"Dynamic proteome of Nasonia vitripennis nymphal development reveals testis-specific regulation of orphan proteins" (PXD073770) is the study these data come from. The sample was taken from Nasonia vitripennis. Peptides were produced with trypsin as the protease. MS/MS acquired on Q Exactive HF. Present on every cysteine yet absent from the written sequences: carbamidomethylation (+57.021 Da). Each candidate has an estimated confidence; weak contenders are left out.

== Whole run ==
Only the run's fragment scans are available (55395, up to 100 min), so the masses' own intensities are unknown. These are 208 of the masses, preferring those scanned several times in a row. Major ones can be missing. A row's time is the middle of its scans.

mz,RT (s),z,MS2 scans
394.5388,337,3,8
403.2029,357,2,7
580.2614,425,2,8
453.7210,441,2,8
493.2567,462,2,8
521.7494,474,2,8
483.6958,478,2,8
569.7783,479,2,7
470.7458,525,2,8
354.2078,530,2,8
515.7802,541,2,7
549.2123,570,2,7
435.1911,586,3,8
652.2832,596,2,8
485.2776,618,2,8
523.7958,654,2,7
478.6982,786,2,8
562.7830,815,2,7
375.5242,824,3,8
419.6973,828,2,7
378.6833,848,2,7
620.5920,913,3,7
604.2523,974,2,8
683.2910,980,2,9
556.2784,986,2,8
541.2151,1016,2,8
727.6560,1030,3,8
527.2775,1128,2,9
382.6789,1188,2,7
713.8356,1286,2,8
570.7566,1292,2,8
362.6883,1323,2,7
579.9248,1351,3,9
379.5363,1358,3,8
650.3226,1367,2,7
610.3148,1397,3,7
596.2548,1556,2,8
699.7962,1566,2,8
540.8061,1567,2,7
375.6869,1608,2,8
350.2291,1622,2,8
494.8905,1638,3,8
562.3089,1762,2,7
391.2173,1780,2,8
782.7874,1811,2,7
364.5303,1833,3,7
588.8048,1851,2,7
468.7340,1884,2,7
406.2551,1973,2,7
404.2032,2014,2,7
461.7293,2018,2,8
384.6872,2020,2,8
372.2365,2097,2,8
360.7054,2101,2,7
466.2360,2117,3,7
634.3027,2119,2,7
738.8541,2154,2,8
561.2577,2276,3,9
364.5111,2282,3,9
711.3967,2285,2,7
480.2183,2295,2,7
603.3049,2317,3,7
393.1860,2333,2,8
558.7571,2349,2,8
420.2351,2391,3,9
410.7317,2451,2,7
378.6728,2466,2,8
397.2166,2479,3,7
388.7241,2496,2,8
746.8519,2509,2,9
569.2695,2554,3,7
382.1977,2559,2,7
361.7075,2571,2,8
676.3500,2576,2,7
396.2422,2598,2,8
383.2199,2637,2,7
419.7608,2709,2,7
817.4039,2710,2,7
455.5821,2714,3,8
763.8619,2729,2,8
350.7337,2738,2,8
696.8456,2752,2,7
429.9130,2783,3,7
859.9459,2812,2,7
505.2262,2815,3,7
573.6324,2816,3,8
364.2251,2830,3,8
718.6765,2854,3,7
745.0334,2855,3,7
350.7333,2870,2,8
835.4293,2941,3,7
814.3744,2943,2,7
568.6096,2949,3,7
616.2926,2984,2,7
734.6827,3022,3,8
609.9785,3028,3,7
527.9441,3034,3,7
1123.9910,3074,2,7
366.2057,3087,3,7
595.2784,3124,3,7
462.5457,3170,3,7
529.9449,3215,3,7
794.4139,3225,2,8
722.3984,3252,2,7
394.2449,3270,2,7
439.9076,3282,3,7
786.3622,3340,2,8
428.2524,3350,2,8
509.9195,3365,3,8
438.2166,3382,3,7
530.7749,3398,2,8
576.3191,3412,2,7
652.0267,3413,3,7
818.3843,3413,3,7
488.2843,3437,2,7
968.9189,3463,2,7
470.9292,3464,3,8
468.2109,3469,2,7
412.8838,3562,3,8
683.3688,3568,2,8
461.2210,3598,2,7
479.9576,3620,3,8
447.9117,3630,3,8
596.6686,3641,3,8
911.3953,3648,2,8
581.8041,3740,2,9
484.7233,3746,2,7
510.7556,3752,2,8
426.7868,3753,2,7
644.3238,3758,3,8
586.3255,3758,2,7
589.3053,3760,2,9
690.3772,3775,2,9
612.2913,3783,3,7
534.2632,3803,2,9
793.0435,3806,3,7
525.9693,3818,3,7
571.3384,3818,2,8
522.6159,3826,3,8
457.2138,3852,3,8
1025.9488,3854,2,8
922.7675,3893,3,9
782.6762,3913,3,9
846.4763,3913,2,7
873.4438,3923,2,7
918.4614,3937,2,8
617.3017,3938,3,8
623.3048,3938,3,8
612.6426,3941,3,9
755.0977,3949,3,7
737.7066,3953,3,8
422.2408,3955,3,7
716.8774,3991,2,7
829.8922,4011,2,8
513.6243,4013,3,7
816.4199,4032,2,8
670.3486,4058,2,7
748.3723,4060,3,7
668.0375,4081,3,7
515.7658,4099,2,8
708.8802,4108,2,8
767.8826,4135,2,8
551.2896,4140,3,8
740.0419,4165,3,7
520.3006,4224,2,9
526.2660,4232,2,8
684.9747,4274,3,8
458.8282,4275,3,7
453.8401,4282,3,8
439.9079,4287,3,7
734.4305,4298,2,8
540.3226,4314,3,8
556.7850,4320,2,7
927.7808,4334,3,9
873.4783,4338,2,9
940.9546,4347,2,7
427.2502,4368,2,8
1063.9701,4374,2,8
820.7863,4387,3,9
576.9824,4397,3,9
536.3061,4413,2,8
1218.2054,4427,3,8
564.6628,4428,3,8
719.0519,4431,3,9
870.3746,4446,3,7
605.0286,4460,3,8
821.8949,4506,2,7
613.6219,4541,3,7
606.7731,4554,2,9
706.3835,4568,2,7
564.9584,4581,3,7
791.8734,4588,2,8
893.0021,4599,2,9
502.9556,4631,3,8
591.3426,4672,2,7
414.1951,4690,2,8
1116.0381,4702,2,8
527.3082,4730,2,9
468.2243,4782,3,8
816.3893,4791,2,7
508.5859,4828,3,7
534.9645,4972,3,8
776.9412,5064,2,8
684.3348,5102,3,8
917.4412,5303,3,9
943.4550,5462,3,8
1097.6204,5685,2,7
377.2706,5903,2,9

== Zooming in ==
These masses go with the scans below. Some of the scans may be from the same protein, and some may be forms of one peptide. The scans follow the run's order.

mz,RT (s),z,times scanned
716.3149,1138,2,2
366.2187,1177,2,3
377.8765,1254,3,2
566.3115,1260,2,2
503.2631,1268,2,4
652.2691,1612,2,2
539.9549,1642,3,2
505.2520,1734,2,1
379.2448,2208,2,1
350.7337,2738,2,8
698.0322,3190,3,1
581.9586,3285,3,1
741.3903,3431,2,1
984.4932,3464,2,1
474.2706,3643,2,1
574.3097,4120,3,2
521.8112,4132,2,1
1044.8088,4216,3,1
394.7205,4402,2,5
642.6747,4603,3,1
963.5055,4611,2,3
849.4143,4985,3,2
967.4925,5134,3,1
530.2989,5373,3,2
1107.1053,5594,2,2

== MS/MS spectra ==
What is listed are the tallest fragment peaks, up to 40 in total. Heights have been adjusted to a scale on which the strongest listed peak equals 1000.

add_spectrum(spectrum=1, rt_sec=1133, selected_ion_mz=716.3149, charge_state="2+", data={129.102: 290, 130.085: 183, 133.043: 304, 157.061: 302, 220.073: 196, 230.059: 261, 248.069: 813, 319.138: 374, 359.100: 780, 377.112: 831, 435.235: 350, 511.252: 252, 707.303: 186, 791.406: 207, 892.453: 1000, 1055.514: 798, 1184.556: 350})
Best candidate: CSEYTNEICKK
Confidence in the match: high
What each peak is: 892.45 = y7, 377.11 = b3, 248.07 = b2, 1055.51 = y8, 359.10 = b3-H2O, 1184.56 = y9, 435.24 = y3, 133.04 = a1, 129.10 = y1-H2O, 230.06 = b2-H2O, 791.41 = y6, 220.07 = a2, 707.30 = p-H2O^2, 130.09 = y1-NH3

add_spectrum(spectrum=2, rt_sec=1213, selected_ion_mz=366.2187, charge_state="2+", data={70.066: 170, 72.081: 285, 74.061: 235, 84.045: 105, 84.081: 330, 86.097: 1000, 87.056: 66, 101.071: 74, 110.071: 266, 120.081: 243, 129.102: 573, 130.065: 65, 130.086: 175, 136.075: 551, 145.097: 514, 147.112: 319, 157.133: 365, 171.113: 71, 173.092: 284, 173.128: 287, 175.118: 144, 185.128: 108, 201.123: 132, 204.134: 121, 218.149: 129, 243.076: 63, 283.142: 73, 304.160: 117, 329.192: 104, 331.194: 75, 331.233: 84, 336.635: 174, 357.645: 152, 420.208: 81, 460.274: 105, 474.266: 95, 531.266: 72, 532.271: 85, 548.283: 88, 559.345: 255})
Best candidate: TAVELAK
Confidence in the match: high
What each peak is: 86.10 = imm L/I, 129.10 = y1-H2O, 145.10 = a2, 157.13 = int. LA-CO, 84.08 = imm K-NH3, 147.11 = y1, 72.08 = imm V, 173.09 = b2, 559.35 = y5, 74.06 = a1, 130.09 = y1-NH3, 201.12 = y2-NH3, 218.15 = y2, 185.13 = int. LA, 84.05 = imm E-H2O, 460.27 = y4, 331.23 = y3, 171.11 = int. AV

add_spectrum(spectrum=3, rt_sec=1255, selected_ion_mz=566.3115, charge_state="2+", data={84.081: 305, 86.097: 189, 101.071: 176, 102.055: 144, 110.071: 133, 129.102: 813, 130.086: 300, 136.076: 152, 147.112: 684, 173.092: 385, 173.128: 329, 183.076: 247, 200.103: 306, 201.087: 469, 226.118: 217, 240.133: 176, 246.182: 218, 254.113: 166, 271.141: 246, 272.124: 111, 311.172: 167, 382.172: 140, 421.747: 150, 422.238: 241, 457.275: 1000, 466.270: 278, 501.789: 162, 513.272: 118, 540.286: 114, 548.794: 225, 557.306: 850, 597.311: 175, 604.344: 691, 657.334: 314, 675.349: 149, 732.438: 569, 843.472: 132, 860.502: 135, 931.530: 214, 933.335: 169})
Best candidate: EAAQKFPNVK
Confidence in the match: high
What each peak is: 457.28 = y4, 557.31 = p-H2O^2, 129.10 = y1-H2O, 604.34 = y5, 147.11 = y1, 732.44 = y6, 201.09 = b2, 173.09 = a2, 657.33 = b6-H2O, 200.10 = int. AQ, 84.08 = imm K-NH3, 130.09 = y1-NH3, 466.27 = y8^2, 183.08 = b2-H2O, 271.14 = int. AAQ, 422.24 = y7-NH3^2, 246.18 = y2, 931.53 = y8, 101.07 = imm Q, 311.17 = int. PNV, 254.11 = b3-H2O, 501.79 = y9^2, 675.35 = b6, 102.06 = a1, 382.17 = b4-H2O, 860.50 = y7, 843.47 = y7-NH3, 272.12 = b3

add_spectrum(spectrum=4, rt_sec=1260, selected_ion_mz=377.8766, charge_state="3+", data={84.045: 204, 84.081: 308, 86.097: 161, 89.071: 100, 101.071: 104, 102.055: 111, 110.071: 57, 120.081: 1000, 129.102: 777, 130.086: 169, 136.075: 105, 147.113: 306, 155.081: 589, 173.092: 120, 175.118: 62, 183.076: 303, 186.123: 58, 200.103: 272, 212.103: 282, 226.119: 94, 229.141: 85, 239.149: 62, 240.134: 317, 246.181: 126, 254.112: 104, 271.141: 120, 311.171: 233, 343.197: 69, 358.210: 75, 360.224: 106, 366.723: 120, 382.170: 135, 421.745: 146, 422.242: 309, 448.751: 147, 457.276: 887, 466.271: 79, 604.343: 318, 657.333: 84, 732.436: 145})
The same neutral mass as scan 3, in a different charge state and at about the same time. Recurring here: scan 3's y1, y2, y4, y5, y6 and y8^2.
Best candidate: EAAQKFPNVK
Confidence in the match: high
What each peak is: 120.08 = imm F, 457.28 = y4, 129.10 = y1-H2O, 604.34 = y5, 422.24 = y7-NH3^2, 84.08 = imm K-NH3, 147.11 = y1, 183.08 = b2-H2O, 212.10 = int. PN, 200.10 = int. AQ, 311.17 = int. PNV, 84.05 = imm E-H2O, 130.09 = y1-NH3, 732.44 = y6, 382.17 = b4-H2O, 246.18 = y2, 366.72 = y6^2, 173.09 = a2, 271.14 = int. AAQ, 102.06 = a1, 360.22 = y3, 254.11 = b3-H2O, 101.07 = imm Q, 229.14 = y4^2, 657.33 = b6-H2O, 466.27 = y8^2, 358.21 = y6-NH3^2, 343.20 = y3-NH3

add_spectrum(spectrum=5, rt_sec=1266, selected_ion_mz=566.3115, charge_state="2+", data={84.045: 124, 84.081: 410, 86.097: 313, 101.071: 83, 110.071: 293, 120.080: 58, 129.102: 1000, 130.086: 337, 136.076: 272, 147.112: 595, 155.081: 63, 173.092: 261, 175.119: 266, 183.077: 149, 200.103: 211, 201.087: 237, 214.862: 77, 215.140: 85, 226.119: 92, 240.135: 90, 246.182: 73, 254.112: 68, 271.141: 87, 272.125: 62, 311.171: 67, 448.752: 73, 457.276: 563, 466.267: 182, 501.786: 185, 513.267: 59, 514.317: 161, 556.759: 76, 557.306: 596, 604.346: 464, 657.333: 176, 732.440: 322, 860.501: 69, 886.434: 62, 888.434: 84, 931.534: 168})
The same precursor as scan 3 and at about the same time. Shared peaks include that scan's y2, y4, y5, y6, y7, y8, y8^2 and y9^2.
Best candidate: EAAQKFPNVK
Confidence in the match: high
What each peak is: 129.10 = y1-H2O, 557.31 = p-H2O^2, 147.11 = y1, 457.28 = y4, 604.35 = y5, 84.08 = imm K-NH3, 130.09 = y1-NH3, 732.44 = y6, 173.09 = a2, 201.09 = b2, 200.10 = int. AQ, 501.79 = y9^2, 466.27 = y8^2, 657.33 = b6-H2O, 931.53 = y8, 183.08 = b2-H2O, 84.05 = imm E-H2O, 271.14 = int. AAQ, 101.07 = imm Q, 246.18 = y2, 860.50 = y7, 254.11 = b3-H2O, 311.17 = int. PNV, 272.13 = b3, 886.43 = b8, 120.08 = imm F

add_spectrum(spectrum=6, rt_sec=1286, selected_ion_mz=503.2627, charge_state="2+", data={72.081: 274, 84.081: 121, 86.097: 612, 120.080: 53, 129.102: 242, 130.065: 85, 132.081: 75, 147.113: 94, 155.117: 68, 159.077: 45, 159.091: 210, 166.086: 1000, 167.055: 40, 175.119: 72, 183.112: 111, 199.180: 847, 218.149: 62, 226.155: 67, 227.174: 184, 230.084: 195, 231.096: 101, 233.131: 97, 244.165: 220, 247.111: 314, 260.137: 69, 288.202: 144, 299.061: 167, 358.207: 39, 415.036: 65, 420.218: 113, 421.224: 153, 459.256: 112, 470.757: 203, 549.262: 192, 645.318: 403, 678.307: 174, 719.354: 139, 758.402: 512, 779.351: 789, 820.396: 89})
Best candidate: LITEEASSR
Confidence in the match: fairly high
What each peak is: 199.18 = a2, 779.35 = y7, 86.10 = imm L/I, 549.26 = y5, 227.17 = b2, 678.31 = y6, 420.22 = y4, 175.12 = y1

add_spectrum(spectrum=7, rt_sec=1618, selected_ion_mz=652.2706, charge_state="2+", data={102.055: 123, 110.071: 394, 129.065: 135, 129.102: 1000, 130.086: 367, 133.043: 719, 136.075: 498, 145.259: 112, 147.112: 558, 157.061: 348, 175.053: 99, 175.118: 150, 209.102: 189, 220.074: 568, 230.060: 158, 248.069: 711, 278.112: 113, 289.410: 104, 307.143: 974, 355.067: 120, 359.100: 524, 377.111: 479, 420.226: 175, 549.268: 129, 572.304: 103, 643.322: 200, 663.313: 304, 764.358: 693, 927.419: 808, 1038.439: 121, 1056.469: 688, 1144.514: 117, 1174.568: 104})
Compared with scan 1, the neutral mass is about 128.09 Da lighter. The peaks in common include scan 1's b2 and b3. Moved by the same mass: scan 1's y3 to 307.14 (y2 here), y6 to 663.31 (y5 here), y7 to 764.36 (y6 here), y8 to 927.42 (y7 here), y9 to 1056.47 (y8 here).
Best candidate: CSEYTNEICK
Confidence in the match: high
What each peak is: 129.10 = y1-H2O, 307.14 = y2, 927.42 = y7, 133.04 = a1, 248.07 = b2, 764.36 = y6, 1056.47 = y8, 220.07 = a2, 147.11 = y1, 359.10 = b3-H2O, 136.08 = imm Y, 377.11 = b3, 130.09 = y1-NH3, 663.31 = y5, 420.23 = y3, 230.06 = b2-H2O, 549.27 = y4, 102.06 = imm E

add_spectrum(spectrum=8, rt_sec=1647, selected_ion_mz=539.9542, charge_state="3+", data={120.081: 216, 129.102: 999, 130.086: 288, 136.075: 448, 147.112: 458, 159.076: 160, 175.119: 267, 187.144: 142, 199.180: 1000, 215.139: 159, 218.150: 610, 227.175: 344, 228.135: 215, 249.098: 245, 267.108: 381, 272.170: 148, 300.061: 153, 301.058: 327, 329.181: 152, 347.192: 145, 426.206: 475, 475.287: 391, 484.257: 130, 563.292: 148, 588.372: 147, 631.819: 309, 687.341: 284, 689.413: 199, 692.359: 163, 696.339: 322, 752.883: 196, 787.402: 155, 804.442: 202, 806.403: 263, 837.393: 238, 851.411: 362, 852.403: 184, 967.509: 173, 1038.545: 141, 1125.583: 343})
Best candidate: IIEHSAYDTIKEAK
Confidence in the match: high
What each peak is: 199.18 = a2, 129.10 = y1-H2O, 218.15 = y2, 147.11 = y1, 136.08 = imm Y, 475.29 = y4, 267.11 = int. EH, 227.18 = b2, 1125.58 = y10, 696.34 = y12^2, 631.82 = y11^2, 130.09 = y1-NH3, 687.34 = y12-H2O^2, 249.10 = int. EH-H2O, 804.44 = y7, 689.41 = y6, 752.88 = y13^2, 967.51 = y8, 159.08 = int. SA, 215.14 = int. TI, 329.18 = y3-H2O, 563.29 = y10^2, 588.37 = y5, 347.19 = y3, 187.14 = int. TI-CO, 1038.55 = y9, 484.26 = y8^2

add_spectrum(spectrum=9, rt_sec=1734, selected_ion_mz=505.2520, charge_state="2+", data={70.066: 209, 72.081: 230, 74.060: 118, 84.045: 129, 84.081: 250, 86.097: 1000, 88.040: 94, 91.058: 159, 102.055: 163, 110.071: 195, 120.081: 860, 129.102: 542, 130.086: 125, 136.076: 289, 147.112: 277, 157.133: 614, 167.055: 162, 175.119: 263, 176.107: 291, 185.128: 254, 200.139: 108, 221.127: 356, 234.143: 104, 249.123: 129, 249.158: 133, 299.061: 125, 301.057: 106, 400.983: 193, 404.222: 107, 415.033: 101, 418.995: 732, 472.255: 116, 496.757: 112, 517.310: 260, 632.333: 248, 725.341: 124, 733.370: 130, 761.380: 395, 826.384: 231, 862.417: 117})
Best candidate: FTEDIQTR
Confidence in the match: high
What each peak is: 86.10 = imm L/I, 120.08 = imm F, 761.38 = y6, 221.13 = a2, 175.12 = y1, 517.31 = y4, 632.33 = y5, 102.06 = imm E, 249.12 = b2, 84.05 = imm E-H2O, 74.06 = imm T, 862.42 = y7, 404.22 = y3, 88.04 = imm D

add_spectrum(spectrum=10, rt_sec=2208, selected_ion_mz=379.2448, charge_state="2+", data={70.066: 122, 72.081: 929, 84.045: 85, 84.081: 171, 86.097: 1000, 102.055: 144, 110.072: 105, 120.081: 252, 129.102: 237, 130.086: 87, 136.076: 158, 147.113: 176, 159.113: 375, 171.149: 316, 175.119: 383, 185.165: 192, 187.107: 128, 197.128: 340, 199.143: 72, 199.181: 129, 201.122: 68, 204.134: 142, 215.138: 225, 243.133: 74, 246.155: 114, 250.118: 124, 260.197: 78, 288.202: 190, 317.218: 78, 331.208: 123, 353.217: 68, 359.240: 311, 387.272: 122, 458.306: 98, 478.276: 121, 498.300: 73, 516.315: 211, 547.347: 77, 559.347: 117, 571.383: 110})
Best candidate: SVTPLLK
Confidence in the match: low
Not ruled out: VVELIGK - very low
What each peak is (top candidate): 86.10 = imm L/I, 72.08 = imm V, 159.11 = a2, 129.10 = y1-H2O, 147.11 = y1, 84.08 = imm K-NH3, 187.11 = b2, 70.07 = imm P, 571.38 = y5, 130.09 = y1-NH3, 260.20 = y2, 498.30 = b5

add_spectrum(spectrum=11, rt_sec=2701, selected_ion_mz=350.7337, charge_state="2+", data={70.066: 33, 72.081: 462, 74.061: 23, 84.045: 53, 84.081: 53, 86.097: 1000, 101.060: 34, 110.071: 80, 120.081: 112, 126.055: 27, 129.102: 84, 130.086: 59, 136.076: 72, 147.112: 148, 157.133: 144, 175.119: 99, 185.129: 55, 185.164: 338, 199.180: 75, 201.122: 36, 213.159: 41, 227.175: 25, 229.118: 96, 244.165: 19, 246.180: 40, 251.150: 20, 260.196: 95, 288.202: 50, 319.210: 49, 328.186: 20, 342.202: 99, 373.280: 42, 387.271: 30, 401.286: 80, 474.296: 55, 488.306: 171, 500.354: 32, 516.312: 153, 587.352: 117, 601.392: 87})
Best candidate: no reliable match

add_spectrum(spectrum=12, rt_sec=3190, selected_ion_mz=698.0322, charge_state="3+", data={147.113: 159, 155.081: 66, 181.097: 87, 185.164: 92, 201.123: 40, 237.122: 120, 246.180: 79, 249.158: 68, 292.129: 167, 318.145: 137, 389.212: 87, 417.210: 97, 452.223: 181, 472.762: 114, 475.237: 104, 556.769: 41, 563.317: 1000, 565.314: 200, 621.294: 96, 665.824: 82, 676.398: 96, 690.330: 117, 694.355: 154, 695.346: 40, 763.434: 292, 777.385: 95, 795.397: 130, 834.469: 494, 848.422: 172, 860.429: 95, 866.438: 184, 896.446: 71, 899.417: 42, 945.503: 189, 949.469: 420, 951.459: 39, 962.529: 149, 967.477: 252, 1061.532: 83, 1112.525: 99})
Best candidate: AGSHVIETATYQASIPGYVK
Confidence in the match: fairly high
What each peak is: 563.32 = y5, 834.47 = y8, 949.47 = b10-H2O, 763.43 = y7, 967.48 = b10, 565.31 = b6, 945.50 = y9-NH3, 866.44 = b9, 452.22 = b5, 848.42 = b9-H2O, 292.13 = int. YQ, 147.11 = y1, 694.36 = b7, 962.53 = y9, 318.15 = int. PGY, 795.40 = b8, 472.76 = y9-H2O^2, 475.24 = b10-H2O^2, 1112.53 = b11-H2O, 417.21 = int. PGYV, 676.40 = y6, 621.29 = b12-NH3^2, 777.39 = b8-H2O, 246.18 = y2, 155.08 = int. PG, 556.77 = b11-H2O^2, 201.12 = int. SI

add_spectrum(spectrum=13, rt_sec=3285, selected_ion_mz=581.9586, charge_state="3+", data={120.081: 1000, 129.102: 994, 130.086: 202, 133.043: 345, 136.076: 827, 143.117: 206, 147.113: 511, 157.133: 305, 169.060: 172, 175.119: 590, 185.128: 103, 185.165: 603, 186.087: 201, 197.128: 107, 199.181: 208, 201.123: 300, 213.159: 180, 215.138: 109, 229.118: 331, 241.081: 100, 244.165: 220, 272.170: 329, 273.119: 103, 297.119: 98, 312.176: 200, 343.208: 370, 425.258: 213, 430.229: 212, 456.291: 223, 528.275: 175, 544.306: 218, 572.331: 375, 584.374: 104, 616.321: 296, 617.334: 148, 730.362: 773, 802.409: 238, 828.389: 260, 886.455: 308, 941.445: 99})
Best candidate: AASGQIVACGVNCLAPR
Confidence in the match: high
What each peak is: 730.36 = y6, 175.12 = y1, 343.21 = y3, 133.04 = imm C(cam), 272.17 = y2, 886.46 = y8, 616.32 = y5, 456.29 = y4, 528.28 = b6, 273.12 = int. SGQ

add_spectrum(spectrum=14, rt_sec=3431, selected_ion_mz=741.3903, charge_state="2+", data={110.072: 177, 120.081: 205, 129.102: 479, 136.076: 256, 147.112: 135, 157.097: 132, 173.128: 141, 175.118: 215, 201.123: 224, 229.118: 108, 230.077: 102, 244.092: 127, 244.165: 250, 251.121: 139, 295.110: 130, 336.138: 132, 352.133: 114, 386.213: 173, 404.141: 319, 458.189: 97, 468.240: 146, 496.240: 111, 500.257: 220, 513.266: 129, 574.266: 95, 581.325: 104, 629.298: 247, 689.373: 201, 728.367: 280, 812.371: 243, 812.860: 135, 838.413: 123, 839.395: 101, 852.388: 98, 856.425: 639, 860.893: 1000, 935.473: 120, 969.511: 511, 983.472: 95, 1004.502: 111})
Best candidate: GVENLIQVENPNR
Confidence in the match: high
What each peak is: 856.43 = y7, 969.51 = y8, 129.10 = a2, 728.37 = y6, 629.30 = y5, 201.12 = int. VE-CO, 500.26 = y4, 175.12 = y1, 386.21 = y3, 157.10 = b2, 513.27 = b5, 244.09 = int. EN, 838.41 = y7-H2O, 496.24 = b5-NH3, 229.12 = int. VE, 839.40 = y7-NH3

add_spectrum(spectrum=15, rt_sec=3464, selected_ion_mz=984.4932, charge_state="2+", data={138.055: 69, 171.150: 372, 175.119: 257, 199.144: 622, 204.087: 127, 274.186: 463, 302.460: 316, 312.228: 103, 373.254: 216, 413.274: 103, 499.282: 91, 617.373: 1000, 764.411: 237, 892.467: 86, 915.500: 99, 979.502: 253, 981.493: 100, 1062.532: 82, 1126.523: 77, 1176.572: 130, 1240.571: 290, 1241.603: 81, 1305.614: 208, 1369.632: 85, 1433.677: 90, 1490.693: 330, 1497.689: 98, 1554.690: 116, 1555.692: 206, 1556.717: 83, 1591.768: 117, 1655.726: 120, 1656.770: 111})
Best candidate: no confident match
Part of the spectrum fits: VVLTGGAENM[Oxidation]SQM[Oxidation]PFVVR, charge 2, m/z 983.99; its peaks: 175.12 = y1, 199.14 = b2, 274.19 = y2, 312.23 = b3, 373.25 = y3, 413.27 = b4, 617.37 = y5, 764.41 = y6, 892.47 = y7, 979.50 = y8, 1369.63 = y11, 1497.69 = y13

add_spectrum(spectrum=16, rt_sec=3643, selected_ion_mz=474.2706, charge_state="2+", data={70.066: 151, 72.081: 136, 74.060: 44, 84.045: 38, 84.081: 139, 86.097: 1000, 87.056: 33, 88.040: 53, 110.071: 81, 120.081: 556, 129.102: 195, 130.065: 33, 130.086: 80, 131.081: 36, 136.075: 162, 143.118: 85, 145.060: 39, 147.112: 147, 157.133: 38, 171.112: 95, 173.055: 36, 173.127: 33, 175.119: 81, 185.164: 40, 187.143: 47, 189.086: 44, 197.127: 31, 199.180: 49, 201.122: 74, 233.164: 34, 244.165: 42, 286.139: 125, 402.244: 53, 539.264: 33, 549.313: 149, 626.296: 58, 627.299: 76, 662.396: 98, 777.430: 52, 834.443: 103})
Best candidate: IGDLFLNR
Confidence in the match: high
What each peak is: 86.10 = imm L/I, 120.08 = imm F, 549.31 = y4, 286.14 = b3, 834.44 = y7, 662.40 = y5, 171.11 = b2, 143.12 = a2, 175.12 = y1, 88.04 = imm D, 402.24 = y3, 777.43 = y6, 145.06 = int. GD-CO, 173.06 = int. GD, 87.06 = imm N

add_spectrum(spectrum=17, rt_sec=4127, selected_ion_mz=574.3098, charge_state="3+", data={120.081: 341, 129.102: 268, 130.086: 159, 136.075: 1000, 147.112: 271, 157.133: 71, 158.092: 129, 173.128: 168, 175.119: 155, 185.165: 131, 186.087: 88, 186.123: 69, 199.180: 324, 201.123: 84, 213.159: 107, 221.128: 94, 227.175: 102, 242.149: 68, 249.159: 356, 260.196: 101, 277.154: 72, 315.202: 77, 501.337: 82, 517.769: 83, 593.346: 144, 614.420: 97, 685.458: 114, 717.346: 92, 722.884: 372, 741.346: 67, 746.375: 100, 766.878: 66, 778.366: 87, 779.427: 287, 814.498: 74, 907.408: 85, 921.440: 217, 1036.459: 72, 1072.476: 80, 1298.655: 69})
Best candidate: YLDRTEEEALQLIK
Confidence in the match: high
What each peak is: 136.08 = imm Y, 722.88 = y12^2, 249.16 = a2, 199.18 = int. LI-CO, 779.43 = y13^2, 147.11 = y1, 129.10 = y1-H2O, 130.09 = y1-NH3, 685.46 = y6, 227.18 = int. LI, 260.20 = y2, 614.42 = y5, 778.37 = b6, 907.41 = b7, 501.34 = y4, 814.50 = y7, 1036.46 = b8, 277.15 = b2, 242.15 = int. LQ

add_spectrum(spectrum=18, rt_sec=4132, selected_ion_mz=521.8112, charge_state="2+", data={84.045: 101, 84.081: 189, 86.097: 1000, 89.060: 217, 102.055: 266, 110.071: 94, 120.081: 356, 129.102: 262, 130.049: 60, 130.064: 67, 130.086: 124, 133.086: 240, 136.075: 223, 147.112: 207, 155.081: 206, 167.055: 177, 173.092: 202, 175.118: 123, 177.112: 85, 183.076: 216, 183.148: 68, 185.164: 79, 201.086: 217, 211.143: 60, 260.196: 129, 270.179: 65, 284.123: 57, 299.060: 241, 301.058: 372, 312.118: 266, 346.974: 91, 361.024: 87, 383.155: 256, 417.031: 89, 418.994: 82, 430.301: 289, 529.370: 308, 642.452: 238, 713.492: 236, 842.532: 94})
Best candidate: EAEALVGLLK
Confidence in the match: high
What each peak is: 86.10 = imm L/I, 529.37 = y5, 430.30 = y4, 102.06 = a1, 312.12 = b3-H2O, 129.10 = y1-H2O, 383.16 = b4-H2O, 642.45 = y6, 713.49 = y7, 201.09 = b2, 183.08 = b2-H2O, 147.11 = y1, 173.09 = a2, 84.08 = imm K-NH3, 260.20 = y2, 130.09 = y1-NH3, 84.05 = imm E-H2O, 842.53 = y8, 270.18 = int. LVG

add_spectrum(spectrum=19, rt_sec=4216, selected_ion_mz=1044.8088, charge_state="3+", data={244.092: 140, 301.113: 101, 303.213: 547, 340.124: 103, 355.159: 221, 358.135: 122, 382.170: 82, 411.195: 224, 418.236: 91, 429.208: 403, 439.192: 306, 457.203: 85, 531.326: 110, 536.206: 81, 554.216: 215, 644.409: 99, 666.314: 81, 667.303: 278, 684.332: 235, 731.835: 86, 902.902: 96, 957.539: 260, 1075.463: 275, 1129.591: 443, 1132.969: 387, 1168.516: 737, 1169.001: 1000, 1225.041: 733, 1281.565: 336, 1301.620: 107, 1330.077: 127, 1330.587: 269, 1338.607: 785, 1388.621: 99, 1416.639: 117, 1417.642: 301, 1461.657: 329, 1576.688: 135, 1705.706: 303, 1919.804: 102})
Best candidate: GGGEGVNLLADTEDVEDCGDGDNAQLLDRK
Confidence in the match: high
What each peak is: 1338.61 = y24^2, 1168.52 = y21^2, 1225.04 = y22^2, 303.21 = y2, 1129.59 = y10, 429.21 = a6, 1132.97 = y20^2, 1281.57 = y23^2, 1461.66 = y13, 439.19 = b6-H2O, 1705.71 = y15, 667.30 = b8-NH3, 1075.46 = y19^2, 1330.59 = y24-NH3^2 iso1, 957.54 = y8, 684.33 = b8, 554.22 = b7-NH3, 244.09 = int. GGE, 1576.69 = y14, 1330.08 = y24-NH3^2, 358.14 = b5, 1416.64 = y26^2, 531.33 = y4, 1301.62 = y12, 340.12 = b5-H2O, 1919.80 = y17, 301.11 = b4, 644.41 = y5, 902.90 = y16^2, 418.24 = y3, 457.20 = b6, 666.31 = b8-H2O

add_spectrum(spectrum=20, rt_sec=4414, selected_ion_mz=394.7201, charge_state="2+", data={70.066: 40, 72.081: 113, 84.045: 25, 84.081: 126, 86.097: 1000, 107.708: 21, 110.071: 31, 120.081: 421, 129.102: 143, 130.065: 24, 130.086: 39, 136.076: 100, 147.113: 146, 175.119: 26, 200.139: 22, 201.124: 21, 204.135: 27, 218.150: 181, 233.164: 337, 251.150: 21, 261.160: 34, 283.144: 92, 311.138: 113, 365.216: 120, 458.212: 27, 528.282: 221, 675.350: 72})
Best candidate: no confident match

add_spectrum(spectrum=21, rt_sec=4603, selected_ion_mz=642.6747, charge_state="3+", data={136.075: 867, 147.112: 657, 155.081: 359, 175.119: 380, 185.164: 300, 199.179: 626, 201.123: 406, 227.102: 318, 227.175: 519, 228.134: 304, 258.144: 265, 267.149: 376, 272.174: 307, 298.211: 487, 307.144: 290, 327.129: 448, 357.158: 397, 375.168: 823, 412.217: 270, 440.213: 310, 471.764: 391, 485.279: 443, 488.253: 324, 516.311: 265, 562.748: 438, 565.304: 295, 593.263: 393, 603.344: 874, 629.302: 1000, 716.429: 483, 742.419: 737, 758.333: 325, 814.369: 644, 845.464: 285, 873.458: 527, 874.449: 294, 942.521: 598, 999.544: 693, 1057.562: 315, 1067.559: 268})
Best candidate: CTLIPGDGIGPEISAAVQK
Confidence in the match: high
What each peak is: 603.34 = y6, 375.17 = b3, 999.54 = y10, 147.11 = y1, 814.37 = b8, 942.52 = y9, 716.43 = y7, 327.13 = int. PGDG, 357.16 = b3-H2O, 471.76 = y9^2, 488.25 = b4, 440.21 = int. PGDGI, 228.13 = int. GIG, 845.46 = y8, 516.31 = y5, 258.14 = y2-NH3

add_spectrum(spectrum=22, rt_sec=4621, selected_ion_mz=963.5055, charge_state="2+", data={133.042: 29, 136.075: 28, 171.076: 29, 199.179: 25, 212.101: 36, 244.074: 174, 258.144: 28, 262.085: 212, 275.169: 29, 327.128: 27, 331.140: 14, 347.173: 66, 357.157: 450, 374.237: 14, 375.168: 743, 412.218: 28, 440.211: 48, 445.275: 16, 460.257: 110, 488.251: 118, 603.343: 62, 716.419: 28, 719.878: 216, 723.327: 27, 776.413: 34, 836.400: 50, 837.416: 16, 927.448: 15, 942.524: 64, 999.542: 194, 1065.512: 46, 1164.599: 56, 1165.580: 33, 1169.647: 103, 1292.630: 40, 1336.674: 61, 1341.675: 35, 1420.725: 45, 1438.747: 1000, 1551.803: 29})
The same neutral mass as scan 21, in a different charge state and at about the same time. The peaks in common include scan 21's b3, b4, y6, y7, y9 and y10.
Best candidate: CTLIPGDGIGPEISAAVQK
Confidence in the match: high
What each peak is: 1438.75 = y15, 375.17 = b3, 357.16 = b3-H2O, 719.88 = y15^2, 262.09 = b2, 999.54 = y10, 244.07 = b2-H2O, 488.25 = b4, 460.26 = a4, 1169.65 = y12, 347.17 = a3, 942.52 = y9, 603.34 = y6, 440.21 = int. PGDGI, 1420.73 = y15-H2O, 776.41 = y16^2, 275.17 = y2, 133.04 = a1, 716.42 = y7, 258.14 = y2-NH3, 327.13 = int. PGDG, 445.28 = y4, 927.45 = b9, 374.24 = y3

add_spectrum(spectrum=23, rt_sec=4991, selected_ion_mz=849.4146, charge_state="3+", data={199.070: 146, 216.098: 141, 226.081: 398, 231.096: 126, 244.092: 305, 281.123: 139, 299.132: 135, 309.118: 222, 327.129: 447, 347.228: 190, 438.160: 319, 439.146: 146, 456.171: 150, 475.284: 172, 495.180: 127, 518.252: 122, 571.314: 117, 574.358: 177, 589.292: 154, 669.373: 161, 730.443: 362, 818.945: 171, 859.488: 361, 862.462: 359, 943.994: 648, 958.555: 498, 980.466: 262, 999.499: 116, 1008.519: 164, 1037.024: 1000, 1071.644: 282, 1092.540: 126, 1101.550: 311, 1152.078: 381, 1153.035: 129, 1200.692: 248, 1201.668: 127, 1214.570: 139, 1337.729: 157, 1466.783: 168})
Best candidate: ENTEGEYSGIEHEIVEGVVQSIK
Confidence in the match: high
What each peak is: 1037.02 = y19^2, 943.99 = y17^2, 958.56 = y9, 327.13 = b3-H2O, 226.08 = b2-H2O, 1152.08 = y21^2, 730.44 = y7, 859.49 = y8, 862.46 = y16^2, 1101.55 = y20^2, 244.09 = b2, 1071.64 = y10, 1200.69 = y11, 347.23 = y3, 574.36 = y5, 475.28 = y4, 818.95 = y15^2, 1466.78 = y13, 1008.52 = y18^2, 669.37 = y12^2, 1337.73 = y12, 456.17 = b4-H2O, 216.10 = a2, 1092.54 = y20-H2O^2, 231.10 = int. TE, 999.50 = y18-H2O^2

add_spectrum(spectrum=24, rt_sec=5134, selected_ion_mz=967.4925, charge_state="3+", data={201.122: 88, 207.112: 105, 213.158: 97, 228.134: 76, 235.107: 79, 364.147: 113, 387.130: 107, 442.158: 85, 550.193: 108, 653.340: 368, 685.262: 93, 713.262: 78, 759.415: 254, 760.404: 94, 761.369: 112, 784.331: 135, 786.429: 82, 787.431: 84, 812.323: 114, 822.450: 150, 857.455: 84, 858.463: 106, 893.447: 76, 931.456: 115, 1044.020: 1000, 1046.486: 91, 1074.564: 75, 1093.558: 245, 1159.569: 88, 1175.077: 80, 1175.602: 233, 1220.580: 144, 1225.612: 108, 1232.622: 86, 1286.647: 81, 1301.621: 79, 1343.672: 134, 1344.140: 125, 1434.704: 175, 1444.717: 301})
Best candidate: VIDGGFSTQLVTHVGEVIDGDPLWTSR as its M+2 isotope
Confidence in the match: medium
Not ruled out: VIDGGFSTQ[Deamidated]LVTHVGEVIDGDPLWTSR as its M+1 isotope - very low
What each peak is (top candidate): 1444.72 = y13, 759.42 = y6, 1175.60 = b23^2, 1343.67 = y25^2, 931.46 = y8, 213.16 = b2, 1046.49 = y9, 1159.57 = y10

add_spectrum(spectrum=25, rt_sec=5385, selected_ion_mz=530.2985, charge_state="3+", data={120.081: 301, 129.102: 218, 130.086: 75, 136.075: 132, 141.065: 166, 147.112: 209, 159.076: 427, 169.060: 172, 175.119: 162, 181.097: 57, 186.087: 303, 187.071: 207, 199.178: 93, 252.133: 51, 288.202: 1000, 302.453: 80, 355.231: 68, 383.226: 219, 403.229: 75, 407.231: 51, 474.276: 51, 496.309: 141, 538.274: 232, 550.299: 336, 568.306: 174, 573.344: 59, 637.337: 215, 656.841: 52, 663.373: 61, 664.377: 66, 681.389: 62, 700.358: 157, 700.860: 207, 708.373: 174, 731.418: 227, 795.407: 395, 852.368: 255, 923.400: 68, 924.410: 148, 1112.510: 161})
Best candidate: ANPTALLLSAVMM[Oxidation]LK
Confidence in the match: fairly high
What each peak is: 795.41 = y7, 550.30 = b6-H2O, 186.09 = b2, 538.27 = y4, 383.23 = int. PTAL, 129.10 = y1-H2O, 637.34 = y5, 147.11 = y1, 708.37 = y6, 568.31 = b6, 169.06 = b2-NH3, 496.31 = int. PTALL, 130.09 = y1-NH3, 681.39 = b7, 663.37 = b7-H2O, 573.34 = y5-CH4SO, 474.28 = y4-CH4SO, 407.23 = y3

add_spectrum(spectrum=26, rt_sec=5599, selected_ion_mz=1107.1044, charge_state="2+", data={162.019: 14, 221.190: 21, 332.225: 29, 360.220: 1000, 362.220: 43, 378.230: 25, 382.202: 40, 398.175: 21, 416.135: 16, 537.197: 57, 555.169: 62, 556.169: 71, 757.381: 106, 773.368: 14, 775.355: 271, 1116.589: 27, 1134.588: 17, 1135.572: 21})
Best candidate: no reliable match

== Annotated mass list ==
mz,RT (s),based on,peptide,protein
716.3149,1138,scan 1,CSEYTNEICKK,"Isocitrate dehydrogenase [NAD] subunit, mitochondrial (A0A7M7Q8T7)"
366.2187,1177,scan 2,TAVELAK,Hcy-binding domain-containing protein (A0A7M7G745)
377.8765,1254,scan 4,EAAQKFPNVK,"Isocitrate dehydrogenase [NAD] subunit, mitochondrial (A0A7M7Q8T7)"
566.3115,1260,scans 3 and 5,EAAQKFPNVK,"Isocitrate dehydrogenase [NAD] subunit, mitochondrial (A0A7M7Q8T7)"
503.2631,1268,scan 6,LITEEASSR,"Isocitrate dehydrogenase [NAD] subunit, mitochondrial (A0A7M7Q8T7)"
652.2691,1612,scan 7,CSEYTNEICK,"Isocitrate dehydrogenase [NAD] subunit, mitochondrial (A0A7M7Q8T7)"
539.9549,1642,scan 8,IIEHSAYDTIKEAK,"Isocitrate dehydrogenase [NAD] subunit, mitochondrial (A0A7M7Q8T7)"
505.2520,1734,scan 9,FTEDIQTR,non-specific serine/threonine protein kinase (A0A7M7QDH4)
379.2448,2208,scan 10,SVTPLLK (only a guess),"Hcy-binding domain-containing protein (A0A7M7G745), if the peptide is right"
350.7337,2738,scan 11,unlabelled,-
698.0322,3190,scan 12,AGSHVIETATYQASIPGYVK,Hcy-binding domain-containing protein (A0A7M7G745)
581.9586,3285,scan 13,AASGQIVACGVNCLAPR,Hcy-binding domain-containing protein (A0A7M7G745)
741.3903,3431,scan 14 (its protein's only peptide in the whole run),GVENLIQVENPNR,Casein kinase substrate phosphoprotein PP28 domain-containing protein (A0A7M7IVV0) (rests on one peptide)
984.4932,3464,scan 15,unlabelled,-
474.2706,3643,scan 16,IGDLFLNR,non-specific serine/threonine protein kinase (A0A7M7QDH4)
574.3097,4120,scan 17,YLDRTEEEALQLIK,Hcy-binding domain-containing protein (A0A7M7G745)
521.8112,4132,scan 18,EAEALVGLLK,Hcy-binding domain-containing protein (A0A7M7G745)
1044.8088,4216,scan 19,GGGEGVNLLADTEDVEDCGDGDNAQLLDRK,non-specific serine/threonine protein kinase (A0A7M7QDH4)
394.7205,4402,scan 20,unlabelled,-
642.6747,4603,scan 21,CTLIPGDGIGPEISAAVQK,"Isocitrate dehydrogenase [NAD] subunit, mitochondrial (A0A7M7Q8T7)"
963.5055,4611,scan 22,CTLIPGDGIGPEISAAVQK,"Isocitrate dehydrogenase [NAD] subunit, mitochondrial (A0A7M7Q8T7)"
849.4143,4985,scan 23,ENTEGEYSGIEHEIVEGVVQSIK,"Isocitrate dehydrogenase [NAD] subunit, mitochondrial (A0A7M7Q8T7)"
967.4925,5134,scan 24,VIDGGFSTQLVTHVGEVIDGDPLWTSR as its M+2 isotope (uncertain),Hcy-binding domain-containing protein (A0A7M7G745)
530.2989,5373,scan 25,ANPTALLLSAVMM[Oxidation]LK,"Isocitrate dehydrogenase [NAD] subunit, mitochondrial (A0A7M7Q8T7)"
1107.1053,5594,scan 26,unlabelled,-

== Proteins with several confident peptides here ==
- Scans 1, 3, 4, 5, 6, 7, 8, 21, 22, 23 and 25: 8 peptides of Isocitrate dehydrogenase [NAD] subunit, mitochondrial (100115212, A0A7M7Q8T7). These scans cover residues 43-61, 156-187, 226-235, 310-324, 334-347 and 359-369 of its 375 residues.
- Scans 2, 12, 13, 17, 18 and 24: 6 peptides of Hcy-binding domain-containing protein (A0A7M7G745). These scans cover residues 7-33, 52-92, 174-183 and 219-235 of its 323 residues. Scan 10 may belong here too.
- Scans 9, 16 and 19: 3 peptides of non-specific serine/threonine protein kinase (A0A7M7QDH4). These scans cover residues 145-152, 530-559 and 595-602 of its 770 residues.